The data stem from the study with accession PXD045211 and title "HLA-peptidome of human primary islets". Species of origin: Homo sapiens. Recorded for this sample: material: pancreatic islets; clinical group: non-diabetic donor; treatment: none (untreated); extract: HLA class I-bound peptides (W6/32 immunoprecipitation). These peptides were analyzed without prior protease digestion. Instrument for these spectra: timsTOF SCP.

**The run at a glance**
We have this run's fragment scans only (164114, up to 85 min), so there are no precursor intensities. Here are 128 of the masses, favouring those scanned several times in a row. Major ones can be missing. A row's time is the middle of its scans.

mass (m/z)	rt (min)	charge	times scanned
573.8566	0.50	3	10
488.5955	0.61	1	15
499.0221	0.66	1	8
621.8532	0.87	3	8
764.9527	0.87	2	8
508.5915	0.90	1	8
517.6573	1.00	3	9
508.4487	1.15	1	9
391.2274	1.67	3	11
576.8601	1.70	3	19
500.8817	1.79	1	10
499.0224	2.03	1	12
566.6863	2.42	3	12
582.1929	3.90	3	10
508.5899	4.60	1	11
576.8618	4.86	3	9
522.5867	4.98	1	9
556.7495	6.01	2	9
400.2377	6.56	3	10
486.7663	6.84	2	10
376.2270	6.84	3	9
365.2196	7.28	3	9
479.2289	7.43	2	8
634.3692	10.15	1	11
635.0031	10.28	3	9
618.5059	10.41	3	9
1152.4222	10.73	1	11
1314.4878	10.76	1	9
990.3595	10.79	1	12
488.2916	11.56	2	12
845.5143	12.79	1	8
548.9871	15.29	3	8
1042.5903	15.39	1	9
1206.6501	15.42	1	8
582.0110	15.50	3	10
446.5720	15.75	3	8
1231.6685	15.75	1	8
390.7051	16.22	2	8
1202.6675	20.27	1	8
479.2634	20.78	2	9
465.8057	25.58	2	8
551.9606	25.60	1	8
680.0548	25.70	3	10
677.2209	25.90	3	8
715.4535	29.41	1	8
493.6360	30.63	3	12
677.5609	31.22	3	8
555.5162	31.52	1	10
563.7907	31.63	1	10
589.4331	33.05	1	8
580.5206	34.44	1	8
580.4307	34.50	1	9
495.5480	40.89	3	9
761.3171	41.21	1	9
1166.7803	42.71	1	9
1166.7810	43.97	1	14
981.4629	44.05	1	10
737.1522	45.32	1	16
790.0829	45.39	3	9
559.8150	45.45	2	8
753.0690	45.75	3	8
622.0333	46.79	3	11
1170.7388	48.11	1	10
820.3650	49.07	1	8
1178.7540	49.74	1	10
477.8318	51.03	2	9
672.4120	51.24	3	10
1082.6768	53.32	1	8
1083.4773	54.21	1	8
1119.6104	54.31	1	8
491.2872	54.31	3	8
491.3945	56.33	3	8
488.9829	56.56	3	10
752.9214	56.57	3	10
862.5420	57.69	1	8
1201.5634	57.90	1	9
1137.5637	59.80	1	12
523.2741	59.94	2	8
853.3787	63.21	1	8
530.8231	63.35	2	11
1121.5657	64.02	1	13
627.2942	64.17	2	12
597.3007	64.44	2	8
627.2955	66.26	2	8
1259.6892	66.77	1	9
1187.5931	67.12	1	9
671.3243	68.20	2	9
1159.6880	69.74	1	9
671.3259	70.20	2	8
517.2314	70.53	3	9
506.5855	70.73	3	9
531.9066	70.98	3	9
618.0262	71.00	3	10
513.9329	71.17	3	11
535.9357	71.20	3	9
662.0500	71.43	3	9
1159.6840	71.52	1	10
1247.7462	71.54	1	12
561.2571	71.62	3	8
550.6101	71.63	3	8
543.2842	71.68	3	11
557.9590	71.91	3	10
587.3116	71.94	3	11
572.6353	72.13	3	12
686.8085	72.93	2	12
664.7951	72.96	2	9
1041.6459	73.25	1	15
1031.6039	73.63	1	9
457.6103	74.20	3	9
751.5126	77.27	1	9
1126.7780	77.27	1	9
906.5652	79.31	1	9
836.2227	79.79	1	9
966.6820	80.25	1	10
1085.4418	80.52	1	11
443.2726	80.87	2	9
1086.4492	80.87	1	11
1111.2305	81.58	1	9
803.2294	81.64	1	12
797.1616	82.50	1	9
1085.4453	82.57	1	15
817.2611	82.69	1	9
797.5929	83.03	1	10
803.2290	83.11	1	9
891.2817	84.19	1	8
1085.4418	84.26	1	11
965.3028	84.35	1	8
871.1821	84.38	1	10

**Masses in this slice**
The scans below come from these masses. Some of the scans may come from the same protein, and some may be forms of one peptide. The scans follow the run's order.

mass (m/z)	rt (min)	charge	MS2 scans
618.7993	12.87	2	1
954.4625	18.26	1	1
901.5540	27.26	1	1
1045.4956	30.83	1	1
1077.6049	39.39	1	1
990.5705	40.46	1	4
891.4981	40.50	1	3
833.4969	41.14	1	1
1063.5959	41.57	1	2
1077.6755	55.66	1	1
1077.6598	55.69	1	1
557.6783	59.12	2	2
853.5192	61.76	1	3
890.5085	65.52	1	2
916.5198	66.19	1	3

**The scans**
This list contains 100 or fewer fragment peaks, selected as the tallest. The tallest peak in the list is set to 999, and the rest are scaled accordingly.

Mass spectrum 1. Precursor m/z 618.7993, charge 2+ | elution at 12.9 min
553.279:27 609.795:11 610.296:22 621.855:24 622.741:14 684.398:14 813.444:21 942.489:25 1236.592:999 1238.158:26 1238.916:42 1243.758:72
Assigned peaks: 684.40 y5, 813.44 y6 +E, 942.49 y7 +E, 553.28 y8++ +Y, 609.80 precursor-H2O++, 610.30 precursor-NH3++, 1236.59 precursor
Proposed peptide: MYEEHLKRM (90%)
From: Enhancer of rudimentary homolog (ERH, P84090)

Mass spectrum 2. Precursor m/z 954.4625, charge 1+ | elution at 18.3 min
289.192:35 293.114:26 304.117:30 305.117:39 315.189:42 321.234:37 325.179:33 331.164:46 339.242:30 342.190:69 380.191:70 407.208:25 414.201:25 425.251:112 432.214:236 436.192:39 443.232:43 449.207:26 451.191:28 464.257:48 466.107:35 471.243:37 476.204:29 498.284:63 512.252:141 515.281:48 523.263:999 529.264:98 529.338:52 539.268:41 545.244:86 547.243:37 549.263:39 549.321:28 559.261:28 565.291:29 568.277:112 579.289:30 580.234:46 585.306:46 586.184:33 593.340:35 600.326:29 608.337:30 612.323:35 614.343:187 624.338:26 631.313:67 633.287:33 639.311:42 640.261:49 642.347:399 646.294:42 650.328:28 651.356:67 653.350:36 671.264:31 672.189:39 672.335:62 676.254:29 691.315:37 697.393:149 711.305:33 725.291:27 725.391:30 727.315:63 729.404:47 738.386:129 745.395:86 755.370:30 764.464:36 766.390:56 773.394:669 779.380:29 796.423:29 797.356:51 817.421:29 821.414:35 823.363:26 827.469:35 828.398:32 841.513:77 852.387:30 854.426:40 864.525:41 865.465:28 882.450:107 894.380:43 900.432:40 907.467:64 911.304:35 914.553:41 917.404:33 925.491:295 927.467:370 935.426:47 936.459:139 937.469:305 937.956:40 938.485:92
Assigned peaks: 523.26 y4, 651.36 y5 +K, 766.39 y6 +D, 304.12 b3 +TSD, 432.21 b4 +K, 529.26 b5 +P, 642.35 b6 +L, 773.39 b7 +M, 414.20 b4-H2O, 624.34 b6-H2O, 755.37 b7-H2O, 745.40 a7, 936.46 precursor-H2O, 331.16 internal SDK, 339.24 internal KPL, 342.19 internal PLM
Proposed peptide: TSDKPLMY (99%)
From: Ubinuclein-2 (UBN2, Q6ZU65)

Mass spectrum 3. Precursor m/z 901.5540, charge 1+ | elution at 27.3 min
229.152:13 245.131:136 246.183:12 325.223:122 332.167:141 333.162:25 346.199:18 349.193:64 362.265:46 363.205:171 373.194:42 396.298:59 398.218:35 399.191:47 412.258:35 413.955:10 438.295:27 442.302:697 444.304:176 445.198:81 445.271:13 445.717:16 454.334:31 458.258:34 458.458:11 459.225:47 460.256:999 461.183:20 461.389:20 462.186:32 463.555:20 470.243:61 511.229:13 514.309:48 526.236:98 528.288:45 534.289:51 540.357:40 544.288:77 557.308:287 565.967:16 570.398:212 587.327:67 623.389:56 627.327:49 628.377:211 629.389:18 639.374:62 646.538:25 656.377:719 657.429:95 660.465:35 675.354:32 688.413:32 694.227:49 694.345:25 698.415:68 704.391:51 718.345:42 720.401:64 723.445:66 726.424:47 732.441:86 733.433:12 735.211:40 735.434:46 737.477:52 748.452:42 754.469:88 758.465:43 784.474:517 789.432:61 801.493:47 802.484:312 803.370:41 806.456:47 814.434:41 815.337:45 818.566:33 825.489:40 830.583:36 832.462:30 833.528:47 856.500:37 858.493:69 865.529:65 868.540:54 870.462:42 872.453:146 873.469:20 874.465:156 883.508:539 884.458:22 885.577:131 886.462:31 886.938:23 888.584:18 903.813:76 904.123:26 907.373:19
Assigned peaks: 246.18 y2 +KV, 442.30 y4 +PV, 570.40 y5 +K, 657.43 y6 +S, 245.13 b2 +PF, 460.26 b4 +SK, 557.31 b5 +P, 656.38 b6 +V, 784.47 b7 +K, 628.38 a6, 325.22 internal KPV, 363.21 internal FSK, 412.26 internal SKPV, 629.39 a6 M+1
Proposed peptide: PFSKPVKV (99%)
From: Integrator complex subunit 4 (INTS4, Q96HW7)

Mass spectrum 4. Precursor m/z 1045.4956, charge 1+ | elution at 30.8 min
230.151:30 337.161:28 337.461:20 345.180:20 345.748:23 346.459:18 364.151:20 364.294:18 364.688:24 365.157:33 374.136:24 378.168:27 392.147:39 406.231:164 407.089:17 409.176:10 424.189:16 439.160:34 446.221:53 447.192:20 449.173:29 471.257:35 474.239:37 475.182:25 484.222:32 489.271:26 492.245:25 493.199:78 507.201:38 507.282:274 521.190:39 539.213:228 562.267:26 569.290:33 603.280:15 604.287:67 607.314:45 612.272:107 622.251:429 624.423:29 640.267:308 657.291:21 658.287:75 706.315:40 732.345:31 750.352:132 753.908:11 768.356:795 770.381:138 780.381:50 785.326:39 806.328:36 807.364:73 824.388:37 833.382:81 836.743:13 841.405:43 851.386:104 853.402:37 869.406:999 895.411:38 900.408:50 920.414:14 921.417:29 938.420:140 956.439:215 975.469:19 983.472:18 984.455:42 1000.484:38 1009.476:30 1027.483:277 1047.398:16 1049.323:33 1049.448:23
Assigned peaks: 406.23 y4, 507.28 y5 +T, 424.19 b3 +FEF, 539.21 b4 +D, 640.27 b5 +T, 768.36 b6 +K, 869.41 b7 +T, 956.44 b8 +S, 489.27 y5-H2O, 604.29 y6-H2O, 622.25 b5-H2O, 750.35 b6-H2O, 851.39 b7-H2O, 938.42 b8-H2O, 612.27 a5, 841.41 a7, 1027.48 precursor-H2O, 230.15 internal TK, 345.18 internal DTK, 364.15 internal FDT, 374.14 internal EFD-H2O, 392.15 internal EFD, 446.22 internal DTKT, 492.25 internal FDTK, 493.20 internal EFDT
Proposed peptide: FEFDTKTSA (99%)
From: Ubiquitin carboxyl-terminal hydrolase isozyme L5 (UCHL5, Q9Y5K5)

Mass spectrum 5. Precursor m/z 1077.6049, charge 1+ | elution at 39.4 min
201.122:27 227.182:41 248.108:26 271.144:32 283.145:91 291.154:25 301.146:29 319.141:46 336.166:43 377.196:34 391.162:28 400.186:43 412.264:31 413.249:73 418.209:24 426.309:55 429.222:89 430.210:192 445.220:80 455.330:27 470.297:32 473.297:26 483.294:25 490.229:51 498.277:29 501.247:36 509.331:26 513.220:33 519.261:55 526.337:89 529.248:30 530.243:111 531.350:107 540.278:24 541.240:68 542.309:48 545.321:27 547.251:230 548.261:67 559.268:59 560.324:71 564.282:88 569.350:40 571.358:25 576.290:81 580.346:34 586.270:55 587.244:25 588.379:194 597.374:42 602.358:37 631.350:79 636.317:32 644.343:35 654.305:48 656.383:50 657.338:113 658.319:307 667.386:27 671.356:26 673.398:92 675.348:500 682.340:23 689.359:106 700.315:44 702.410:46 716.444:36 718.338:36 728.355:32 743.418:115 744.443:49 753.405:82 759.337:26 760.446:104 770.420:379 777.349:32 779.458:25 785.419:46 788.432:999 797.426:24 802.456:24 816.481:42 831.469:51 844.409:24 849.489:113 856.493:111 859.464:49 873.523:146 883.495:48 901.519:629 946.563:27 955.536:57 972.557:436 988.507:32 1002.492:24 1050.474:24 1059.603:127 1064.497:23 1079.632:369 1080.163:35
Assigned peaks: 531.35 y5, 588.38 y6 +G, 702.41 y7 +N, 849.49 y8 +F, 490.23 b4, 547.25 b5 +G, 675.35 b6 +K, 788.43 b7 +L, 901.52 b8 +L, 972.56 b9 +A, 571.36 y6-NH3, 831.47 y8-H2O, 529.25 b5-H2O, 657.34 b6-H2O, 658.32 b6-NH3, 770.42 b7-H2O, 883.50 b8-H2O, 955.54 b9-NH3, 201.12 a2, 519.26 a5, 760.45 a7, 873.52 a8, 1059.60 precursor-H2O, 319.14 internal FNG, 391.16 internal EFN, 413.25 internal NGKL, 426.31 internal KLLA, 548.26 b5 M+1
Proposed peptide: VEFNGKLLAS (99%)
From: DNA damage-binding protein 1 (DDB1, Q16531)

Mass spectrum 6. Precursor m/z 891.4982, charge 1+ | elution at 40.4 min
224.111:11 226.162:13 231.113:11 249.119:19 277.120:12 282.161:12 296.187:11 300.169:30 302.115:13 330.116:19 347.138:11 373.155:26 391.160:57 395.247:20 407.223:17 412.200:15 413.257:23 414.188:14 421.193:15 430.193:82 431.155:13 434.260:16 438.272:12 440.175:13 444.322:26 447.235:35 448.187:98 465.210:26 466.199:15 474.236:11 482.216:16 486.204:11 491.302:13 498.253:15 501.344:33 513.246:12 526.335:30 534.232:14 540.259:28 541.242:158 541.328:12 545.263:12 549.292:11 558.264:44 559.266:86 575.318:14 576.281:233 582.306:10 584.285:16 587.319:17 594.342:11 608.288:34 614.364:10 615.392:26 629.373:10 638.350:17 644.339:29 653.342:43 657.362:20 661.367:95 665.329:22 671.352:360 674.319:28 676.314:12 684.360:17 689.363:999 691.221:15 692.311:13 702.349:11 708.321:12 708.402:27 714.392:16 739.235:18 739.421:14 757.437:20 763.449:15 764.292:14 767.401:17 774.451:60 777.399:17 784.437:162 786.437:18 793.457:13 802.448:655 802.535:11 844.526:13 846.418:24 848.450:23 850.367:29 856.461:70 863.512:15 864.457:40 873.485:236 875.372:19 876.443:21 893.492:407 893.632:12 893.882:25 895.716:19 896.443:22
Assigned peaks: 444.32 y4, 501.34 y5 +G, 615.39 y6 +N, 277.12 b2 +EF, 391.16 b3 +N, 448.19 b4 +G, 576.28 b5 +K, 689.36 b6 +L, 802.45 b7 +L, 431.16 b4-NH3, 558.26 b5-H2O, 559.27 b5-NH3, 671.35 b6-H2O, 784.44 b7-H2O, 249.12 a2, 661.37 a6, 774.45 a7, 873.49 precursor-H2O, 300.17 internal NGK, 413.26 internal NGKL, 447.24 internal FNGK
Proposed peptide: EFNGKLLA (99%)
From: DNA damage-binding protein 1 (DDB1, Q16531)

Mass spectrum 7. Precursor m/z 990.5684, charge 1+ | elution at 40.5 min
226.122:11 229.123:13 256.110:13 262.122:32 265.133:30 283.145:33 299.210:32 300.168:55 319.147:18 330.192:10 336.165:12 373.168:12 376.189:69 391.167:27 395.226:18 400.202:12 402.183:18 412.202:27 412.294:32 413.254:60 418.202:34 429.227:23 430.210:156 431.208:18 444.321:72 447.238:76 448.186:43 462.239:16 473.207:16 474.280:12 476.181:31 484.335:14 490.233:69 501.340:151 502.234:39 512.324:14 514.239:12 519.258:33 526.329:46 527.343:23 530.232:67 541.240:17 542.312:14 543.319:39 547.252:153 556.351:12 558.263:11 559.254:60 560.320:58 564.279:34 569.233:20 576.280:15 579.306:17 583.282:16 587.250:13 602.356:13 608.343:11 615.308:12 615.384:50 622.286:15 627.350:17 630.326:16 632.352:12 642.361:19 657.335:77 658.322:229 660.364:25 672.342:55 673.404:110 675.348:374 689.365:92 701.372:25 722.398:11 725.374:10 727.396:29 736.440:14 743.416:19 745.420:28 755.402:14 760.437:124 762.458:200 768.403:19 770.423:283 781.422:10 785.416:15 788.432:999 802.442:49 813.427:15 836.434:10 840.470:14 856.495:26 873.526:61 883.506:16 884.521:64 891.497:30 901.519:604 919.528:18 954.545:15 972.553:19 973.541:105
Compared with scan 5, this peptide measures about 87.04 Da lighter. Recurring here: scan 5's b4, b5, b6, b7 and b8. Shifted by that mass: scan 5's y5 to 444.32 (y4 here), y6 to 501.34 (y5 here), y7 to 615.38 (y6 here), y8 to 762.46 (y7 here).
Assigned peaks: 444.32 y4, 501.34 y5 +G, 615.38 y6 +N, 762.46 y7 +F, 891.50 y8 +E, 229.12 b2 +VE, 376.19 b3 +F, 490.23 b4 +N, 547.25 b5 +G, 675.35 b6 +K, 788.43 b7 +L, 901.52 b8 +L, 745.42 y7-NH3, 473.21 b4-NH3, 530.23 b5-NH3, 657.34 b6-H2O, 658.32 b6-NH3, 770.42 b7-H2O, 883.51 b8-H2O, 462.24 a4, 519.26 a5, 760.44 a7, 873.53 a8, 972.55 precursor-H2O, 973.54 precursor-NH3, 262.12 internal FN, 299.21 internal GKL, 300.17 internal NGK, 319.15 internal FNG, 391.17 internal EFN, 412.29 internal GKLL, 413.25 internal NGKL, 447.24 internal FNGK, 448.19 internal EFNG
Proposed peptide: VEFNGKLLA (99%)
From: DNA damage-binding protein 1 (DDB1, Q16531)

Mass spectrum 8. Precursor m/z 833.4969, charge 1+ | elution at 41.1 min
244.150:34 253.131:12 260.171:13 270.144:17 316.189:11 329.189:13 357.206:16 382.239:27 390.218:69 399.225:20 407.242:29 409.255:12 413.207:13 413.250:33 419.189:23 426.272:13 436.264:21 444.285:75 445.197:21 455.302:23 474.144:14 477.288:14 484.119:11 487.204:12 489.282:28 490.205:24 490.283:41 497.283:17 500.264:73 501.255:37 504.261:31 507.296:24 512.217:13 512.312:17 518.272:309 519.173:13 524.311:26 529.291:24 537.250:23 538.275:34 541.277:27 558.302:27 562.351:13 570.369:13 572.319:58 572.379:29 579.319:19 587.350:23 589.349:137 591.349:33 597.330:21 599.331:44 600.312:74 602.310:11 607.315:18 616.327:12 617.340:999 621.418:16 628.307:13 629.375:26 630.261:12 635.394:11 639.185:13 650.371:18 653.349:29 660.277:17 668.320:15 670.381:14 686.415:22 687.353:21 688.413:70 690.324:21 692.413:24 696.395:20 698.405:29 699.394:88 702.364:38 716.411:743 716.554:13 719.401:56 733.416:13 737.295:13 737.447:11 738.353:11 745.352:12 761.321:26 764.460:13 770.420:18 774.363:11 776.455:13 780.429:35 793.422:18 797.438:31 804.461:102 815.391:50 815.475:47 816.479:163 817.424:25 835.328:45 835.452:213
Assigned peaks: 444.29 y4, 572.38 y5 +K, 686.42 y7 +GG, 390.22 b4, 518.27 b5 +Q, 617.34 b6 +V, 716.41 b7 +V, 426.27 y4-H2O, 500.26 b5-H2O, 501.26 b5-NH3, 599.33 b6-H2O, 600.31 b6-NH3, 698.41 b7-H2O, 699.39 b7-NH3, 490.28 a5, 589.35 a6, 688.41 a7, 815.48 precursor-H2O, 816.48 precursor-NH3, 413.25 internal GKQV, 455.30 internal KQVV
Proposed peptide: FGGKQVVV (99%)
From: S-adenosylhomocysteine hydrolase-like protein 1 (AHCYL1, O43865) (or a close relative)

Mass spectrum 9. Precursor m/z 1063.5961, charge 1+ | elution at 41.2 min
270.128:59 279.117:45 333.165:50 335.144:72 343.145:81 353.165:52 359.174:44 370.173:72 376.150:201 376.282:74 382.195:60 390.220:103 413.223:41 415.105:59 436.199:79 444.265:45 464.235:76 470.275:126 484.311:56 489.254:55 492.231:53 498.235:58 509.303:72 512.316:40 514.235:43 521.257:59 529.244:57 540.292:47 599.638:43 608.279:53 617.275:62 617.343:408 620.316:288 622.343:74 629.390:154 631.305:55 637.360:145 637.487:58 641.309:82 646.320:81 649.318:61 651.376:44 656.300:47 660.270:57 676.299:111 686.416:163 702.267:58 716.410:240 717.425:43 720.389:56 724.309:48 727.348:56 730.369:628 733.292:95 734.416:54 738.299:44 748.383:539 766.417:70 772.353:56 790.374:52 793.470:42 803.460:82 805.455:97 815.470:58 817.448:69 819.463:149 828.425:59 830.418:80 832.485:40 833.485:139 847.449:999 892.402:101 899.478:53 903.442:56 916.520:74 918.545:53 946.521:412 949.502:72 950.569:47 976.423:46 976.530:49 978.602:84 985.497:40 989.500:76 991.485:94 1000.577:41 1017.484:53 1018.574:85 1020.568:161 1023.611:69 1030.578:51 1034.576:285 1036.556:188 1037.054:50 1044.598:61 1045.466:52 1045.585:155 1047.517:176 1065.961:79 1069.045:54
Against scan 8, the neutral mass is about 230.10 Da heavier. The peaks in common include that scan's y7. Moved by the same mass: that scan's b4 to 620.32 (b6 here), b5 to 748.38 (b7 here), b6 to 847.45 (b8 here), b7 to 946.52 (b9 here).
Assigned peaks: 444.27 y4, 629.39 y6 +GK, 686.42 y7 +G, 833.49 y8 +F, 492.23 b5, 620.32 b6 +K, 748.38 b7 +Q, 847.45 b8 +V, 946.52 b9 +V, 730.37 b7-H2O, 830.42 b8-NH3, 464.24 a5, 720.39 a7, 819.46 a8, 1045.59 precursor-H2O
Proposed peptide: VMFGGKQVVV (99%)
From: S-adenosylhomocysteine hydrolase-like protein 1 (AHCYL1, O43865)

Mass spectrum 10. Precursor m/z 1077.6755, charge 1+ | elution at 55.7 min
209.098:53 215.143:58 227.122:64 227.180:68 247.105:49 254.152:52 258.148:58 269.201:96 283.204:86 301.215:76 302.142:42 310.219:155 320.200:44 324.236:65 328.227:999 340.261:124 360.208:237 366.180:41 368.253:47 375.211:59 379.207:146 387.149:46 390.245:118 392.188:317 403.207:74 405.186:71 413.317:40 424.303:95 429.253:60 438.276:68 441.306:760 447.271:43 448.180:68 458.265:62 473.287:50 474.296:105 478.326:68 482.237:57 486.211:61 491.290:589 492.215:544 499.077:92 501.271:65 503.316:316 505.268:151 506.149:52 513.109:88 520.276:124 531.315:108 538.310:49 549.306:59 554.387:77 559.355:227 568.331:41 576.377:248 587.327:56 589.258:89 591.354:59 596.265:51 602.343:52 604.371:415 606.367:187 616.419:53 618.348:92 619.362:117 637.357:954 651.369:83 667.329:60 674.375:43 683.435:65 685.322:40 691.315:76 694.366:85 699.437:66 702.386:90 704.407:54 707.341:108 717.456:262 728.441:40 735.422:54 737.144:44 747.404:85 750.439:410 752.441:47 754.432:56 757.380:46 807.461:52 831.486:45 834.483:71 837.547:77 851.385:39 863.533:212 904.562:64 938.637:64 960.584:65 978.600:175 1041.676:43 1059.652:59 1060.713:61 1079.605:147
Assigned peaks: 474.30 y4, 637.36 y5 +Y, 750.44 y6 +I, 863.53 y7 +I, 215.14 b2 +TL, 328.23 b3 +I, 441.31 b4 +I, 604.37 b5 +Y, 717.46 b6 +L, 960.58 b8 +DK, 619.36 y5-H2O, 699.44 b6-H2O, 413.32 a4, 576.38 a5, 1059.65 precursor-H2O, 340.26 internal LII, 390.25 internal IIY, 392.19 internal YLD, 505.27 internal IYLD, 520.28 internal YLDK
Proposed peptide: TLIIYLDKV (99%)
From: Complement C3 (C3, P01024)

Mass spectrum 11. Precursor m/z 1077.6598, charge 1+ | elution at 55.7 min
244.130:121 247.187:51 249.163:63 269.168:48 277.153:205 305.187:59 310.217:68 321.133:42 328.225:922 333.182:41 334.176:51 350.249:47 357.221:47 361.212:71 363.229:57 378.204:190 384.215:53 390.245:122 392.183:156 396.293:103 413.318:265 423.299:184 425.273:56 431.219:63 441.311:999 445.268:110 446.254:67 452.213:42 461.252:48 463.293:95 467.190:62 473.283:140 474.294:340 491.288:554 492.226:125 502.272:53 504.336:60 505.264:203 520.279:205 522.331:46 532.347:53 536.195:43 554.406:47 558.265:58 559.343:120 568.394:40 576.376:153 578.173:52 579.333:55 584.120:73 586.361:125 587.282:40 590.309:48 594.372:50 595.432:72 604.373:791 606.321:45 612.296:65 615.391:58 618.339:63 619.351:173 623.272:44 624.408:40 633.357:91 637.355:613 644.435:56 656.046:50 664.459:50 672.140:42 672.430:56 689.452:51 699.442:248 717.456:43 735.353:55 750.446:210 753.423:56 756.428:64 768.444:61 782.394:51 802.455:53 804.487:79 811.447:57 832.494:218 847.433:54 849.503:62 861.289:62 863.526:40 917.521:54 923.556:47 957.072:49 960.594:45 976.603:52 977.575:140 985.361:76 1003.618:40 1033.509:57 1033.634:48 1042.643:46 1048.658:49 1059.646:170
Same precursor as scan 10 and at about the same time. The peaks in common include scan 10's b4, b5, b6, b8, y4, y5, y6 and y7.
Assigned peaks: 361.21 y3 +DKV, 474.29 y4 +L, 637.36 y5 +Y, 750.45 y6 +I, 863.53 y7 +I, 976.60 y8 +L, 328.23 b3 +TLI, 441.31 b4 +I, 604.37 b5 +Y, 717.46 b6 +L, 832.49 b7 +D, 960.59 b8 +K, 619.35 y5-H2O, 423.30 b4-H2O, 586.36 b5-H2O, 699.44 b6-H2O, 413.32 a4, 576.38 a5, 804.49 a7, 1059.65 precursor-H2O, 244.13 internal DK, 249.16 internal IY-CO, 277.15 internal IY, 357.22 internal LDK, 390.25 internal IIY, 392.18 internal YLD, 505.26 internal IYLD, 520.28 internal YLDK
Proposed peptide: TLIIYLDKV (99%)
From: Complement C3 (C3, P01024)

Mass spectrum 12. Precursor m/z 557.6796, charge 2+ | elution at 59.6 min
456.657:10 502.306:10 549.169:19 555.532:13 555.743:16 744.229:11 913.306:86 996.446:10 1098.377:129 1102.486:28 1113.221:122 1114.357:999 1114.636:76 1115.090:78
Assigned peaks: nothing assigned
Proposed peptide: no reliable match

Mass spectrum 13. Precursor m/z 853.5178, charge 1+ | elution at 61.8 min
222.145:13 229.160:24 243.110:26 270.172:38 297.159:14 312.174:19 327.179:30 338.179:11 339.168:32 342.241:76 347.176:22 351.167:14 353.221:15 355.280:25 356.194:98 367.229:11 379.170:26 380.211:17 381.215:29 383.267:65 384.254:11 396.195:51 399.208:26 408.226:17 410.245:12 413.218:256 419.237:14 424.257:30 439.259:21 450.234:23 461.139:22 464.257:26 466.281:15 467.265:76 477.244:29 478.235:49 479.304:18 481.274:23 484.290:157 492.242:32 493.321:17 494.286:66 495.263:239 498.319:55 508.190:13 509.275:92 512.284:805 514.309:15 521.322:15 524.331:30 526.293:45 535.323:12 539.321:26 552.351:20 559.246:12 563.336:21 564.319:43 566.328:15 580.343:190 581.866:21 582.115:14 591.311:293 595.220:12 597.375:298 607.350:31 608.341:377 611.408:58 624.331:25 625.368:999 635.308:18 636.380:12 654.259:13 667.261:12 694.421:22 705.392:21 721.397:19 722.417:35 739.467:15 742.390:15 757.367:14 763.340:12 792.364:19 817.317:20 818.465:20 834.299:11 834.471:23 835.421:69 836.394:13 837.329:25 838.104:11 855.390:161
Assigned peaks: 229.16 y2 +PL, 342.24 y3 +L, 498.32 y5 +GV, 611.41 y6 +L, 739.47 y7 +Q, 243.11 b2 +NQ, 356.19 b3 +L, 413.22 b4 +G, 512.28 b5 +V, 625.37 b6 +L, 722.42 b7 +P, 396.20 b4-NH3, 494.29 b5-H2O, 495.26 b5-NH3, 607.35 b6-H2O, 608.34 b6-NH3, 705.39 b7-NH3, 484.29 a5, 597.38 a6, 694.42 a7, 367.23 internal GVLP, 383.27 internal LGVL
Proposed peptide: NQLGVLPL (90%) / AGNLGVLIP (10%)
From: Complement C3 (C3, P01024)

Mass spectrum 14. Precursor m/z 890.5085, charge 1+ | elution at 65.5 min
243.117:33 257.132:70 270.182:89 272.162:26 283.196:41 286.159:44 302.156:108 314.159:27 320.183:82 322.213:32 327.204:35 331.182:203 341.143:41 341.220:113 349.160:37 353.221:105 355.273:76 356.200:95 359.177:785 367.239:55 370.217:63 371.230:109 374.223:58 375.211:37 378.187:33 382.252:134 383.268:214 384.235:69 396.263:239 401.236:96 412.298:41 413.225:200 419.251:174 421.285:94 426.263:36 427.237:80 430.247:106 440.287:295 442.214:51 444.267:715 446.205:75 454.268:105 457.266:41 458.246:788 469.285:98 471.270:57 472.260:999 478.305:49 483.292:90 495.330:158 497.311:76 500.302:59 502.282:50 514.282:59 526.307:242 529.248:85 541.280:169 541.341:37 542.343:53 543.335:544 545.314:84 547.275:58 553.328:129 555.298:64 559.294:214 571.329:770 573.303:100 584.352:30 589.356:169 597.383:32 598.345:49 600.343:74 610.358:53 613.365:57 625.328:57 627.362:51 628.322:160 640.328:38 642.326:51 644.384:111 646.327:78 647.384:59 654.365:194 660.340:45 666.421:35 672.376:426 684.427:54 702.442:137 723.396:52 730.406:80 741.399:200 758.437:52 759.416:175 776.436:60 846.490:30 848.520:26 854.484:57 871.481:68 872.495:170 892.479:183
Assigned peaks: 320.18 y3 +TSL, 419.25 y4 +V, 589.36 y6 +GL, 702.44 y7 +I, 302.16 b3 +GMI, 359.18 b4 +G, 472.26 b5 +L, 571.33 b6 +V, 672.38 b7 +T, 759.42 b8 +S, 401.24 y4-H2O, 684.43 y7-H2O, 654.37 b7-H2O, 741.40 b8-H2O, 331.18 a4, 444.27 a5, 543.34 a6, 644.38 a7, 872.50 precursor-H2O, 270.18 internal GLV, 371.23 internal GLVT, 383.27 internal IGLV
Proposed peptide: GMIGLVTSL (99%)
From: DNA damage-binding protein 1 (DDB1, Q16531)

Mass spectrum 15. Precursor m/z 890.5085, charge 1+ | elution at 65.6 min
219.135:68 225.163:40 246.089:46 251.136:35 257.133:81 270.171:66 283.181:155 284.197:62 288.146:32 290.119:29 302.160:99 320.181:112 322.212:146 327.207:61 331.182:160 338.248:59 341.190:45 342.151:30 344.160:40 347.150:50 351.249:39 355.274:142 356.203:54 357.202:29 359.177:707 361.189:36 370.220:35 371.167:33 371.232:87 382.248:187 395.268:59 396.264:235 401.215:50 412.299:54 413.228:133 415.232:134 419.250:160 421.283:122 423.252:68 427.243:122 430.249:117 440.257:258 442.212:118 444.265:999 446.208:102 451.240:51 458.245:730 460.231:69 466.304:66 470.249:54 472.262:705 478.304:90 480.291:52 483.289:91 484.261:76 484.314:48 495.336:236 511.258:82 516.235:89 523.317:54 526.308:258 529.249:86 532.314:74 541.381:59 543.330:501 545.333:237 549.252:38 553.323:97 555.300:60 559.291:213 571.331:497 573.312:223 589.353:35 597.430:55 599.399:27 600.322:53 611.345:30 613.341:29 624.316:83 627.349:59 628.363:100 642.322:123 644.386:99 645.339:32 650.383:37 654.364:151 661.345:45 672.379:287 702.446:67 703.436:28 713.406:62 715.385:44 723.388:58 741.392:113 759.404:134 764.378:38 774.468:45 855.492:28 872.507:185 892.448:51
Same precursor as scan 14 and at about the same time. The peaks in common include that scan's b5, b6, b7, b8, y3, y4, y6 and y7.
Assigned peaks: 219.14 y2 +SL, 320.18 y3 +T, 419.25 y4 +V, 589.35 y6 +GL, 702.45 y7 +I, 302.16 b3 +GMI, 359.18 b4 +G, 472.26 b5 +L, 571.33 b6 +V, 672.38 b7 +T, 759.40 b8 +S, 553.32 b6-H2O, 654.36 b7-H2O, 741.39 b8-H2O, 331.18 a4, 444.27 a5, 543.33 a6, 644.39 a7, 872.51 precursor-H2O, 284.20 internal IGL, 371.23 internal GLVT
Proposed peptide: GMIGLVTSL (99%)
From: DNA damage-binding protein 1 (DDB1, Q16531)

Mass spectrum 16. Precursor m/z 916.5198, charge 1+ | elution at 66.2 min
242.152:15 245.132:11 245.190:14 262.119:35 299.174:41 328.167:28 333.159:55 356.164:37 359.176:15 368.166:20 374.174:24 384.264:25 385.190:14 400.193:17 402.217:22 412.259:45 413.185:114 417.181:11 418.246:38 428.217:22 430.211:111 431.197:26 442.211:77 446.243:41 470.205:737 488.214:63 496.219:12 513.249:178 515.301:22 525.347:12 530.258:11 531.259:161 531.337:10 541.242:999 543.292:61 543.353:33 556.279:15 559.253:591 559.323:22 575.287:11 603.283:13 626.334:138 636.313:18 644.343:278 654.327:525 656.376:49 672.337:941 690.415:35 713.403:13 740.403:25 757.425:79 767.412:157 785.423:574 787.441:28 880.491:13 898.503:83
Assigned peaks: 245.19 y2 +II, 543.35 y6, 690.42 y7 +F, 374.17 b3 +EPF, 431.20 b4 +G, 488.21 b5 +G, 559.25 b6 +A, 672.34 b7 +I, 785.42 b8 +I, 413.19 b4-H2O, 470.21 b5-H2O, 541.24 b6-H2O, 654.33 b7-H2O, 767.41 b8-H2O, 531.26 a6, 644.34 a7, 757.43 a8, 898.50 precursor-H2O, 242.15 internal GAI, 245.13 internal PF, 262.12 internal FGG, 299.17 internal GGAI, 333.16 internal FGGA, 359.18 internal PFGG, 430.21 internal PFGGA, 543.29 internal PFGGAI
Proposed peptide: EPFGGAIII (99%)
From: DNA damage-binding protein 1 (DDB1, Q16531)

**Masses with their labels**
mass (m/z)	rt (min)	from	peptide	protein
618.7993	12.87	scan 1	MYEEHLKRM	ERH
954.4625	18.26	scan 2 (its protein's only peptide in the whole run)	TSDKPLMY	UBN2 (rests on one peptide)
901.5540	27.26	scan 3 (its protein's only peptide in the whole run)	PFSKPVKV	INTS4 (rests on one peptide)
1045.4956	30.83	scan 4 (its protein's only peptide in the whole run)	FEFDTKTSA	UCHL5 (rests on one peptide)
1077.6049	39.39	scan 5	VEFNGKLLAS	DDB1
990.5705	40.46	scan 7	VEFNGKLLA	DDB1
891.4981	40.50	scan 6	EFNGKLLA	DDB1
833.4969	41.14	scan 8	FGGKQVVV	AHCYL1 (or a close relative)
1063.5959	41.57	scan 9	VMFGGKQVVV	AHCYL1
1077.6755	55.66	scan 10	TLIIYLDKV	C3
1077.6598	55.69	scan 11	TLIIYLDKV	C3
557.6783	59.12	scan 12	not assigned	-
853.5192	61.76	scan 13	NQLGVLPL	C3
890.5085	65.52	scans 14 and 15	GMIGLVTSL	DDB1
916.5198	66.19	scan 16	EPFGGAIII	DDB1

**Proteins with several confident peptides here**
- Scans 5, 6, 7, 14, 15 and 16: 5 peptides of DNA damage-binding protein 1 (DDB1, Q16531). These scans cover residues 224-232, 874-883 and 1035-1043 of its 1140 residues.
- Scans 8 and 9: 2 peptides of S-adenosylhomocysteine hydrolase-like protein 1 (AHCYL1, O43865). These scans cover residues 307-316 of its 530 residues. 1 of the peptides could also come from a close relative.
- Scans 10, 11 and 13: 2 peptides of Complement C3 (C3, P01024). These scans cover residues 184-191 and 1443-1451 of its 1663 residues.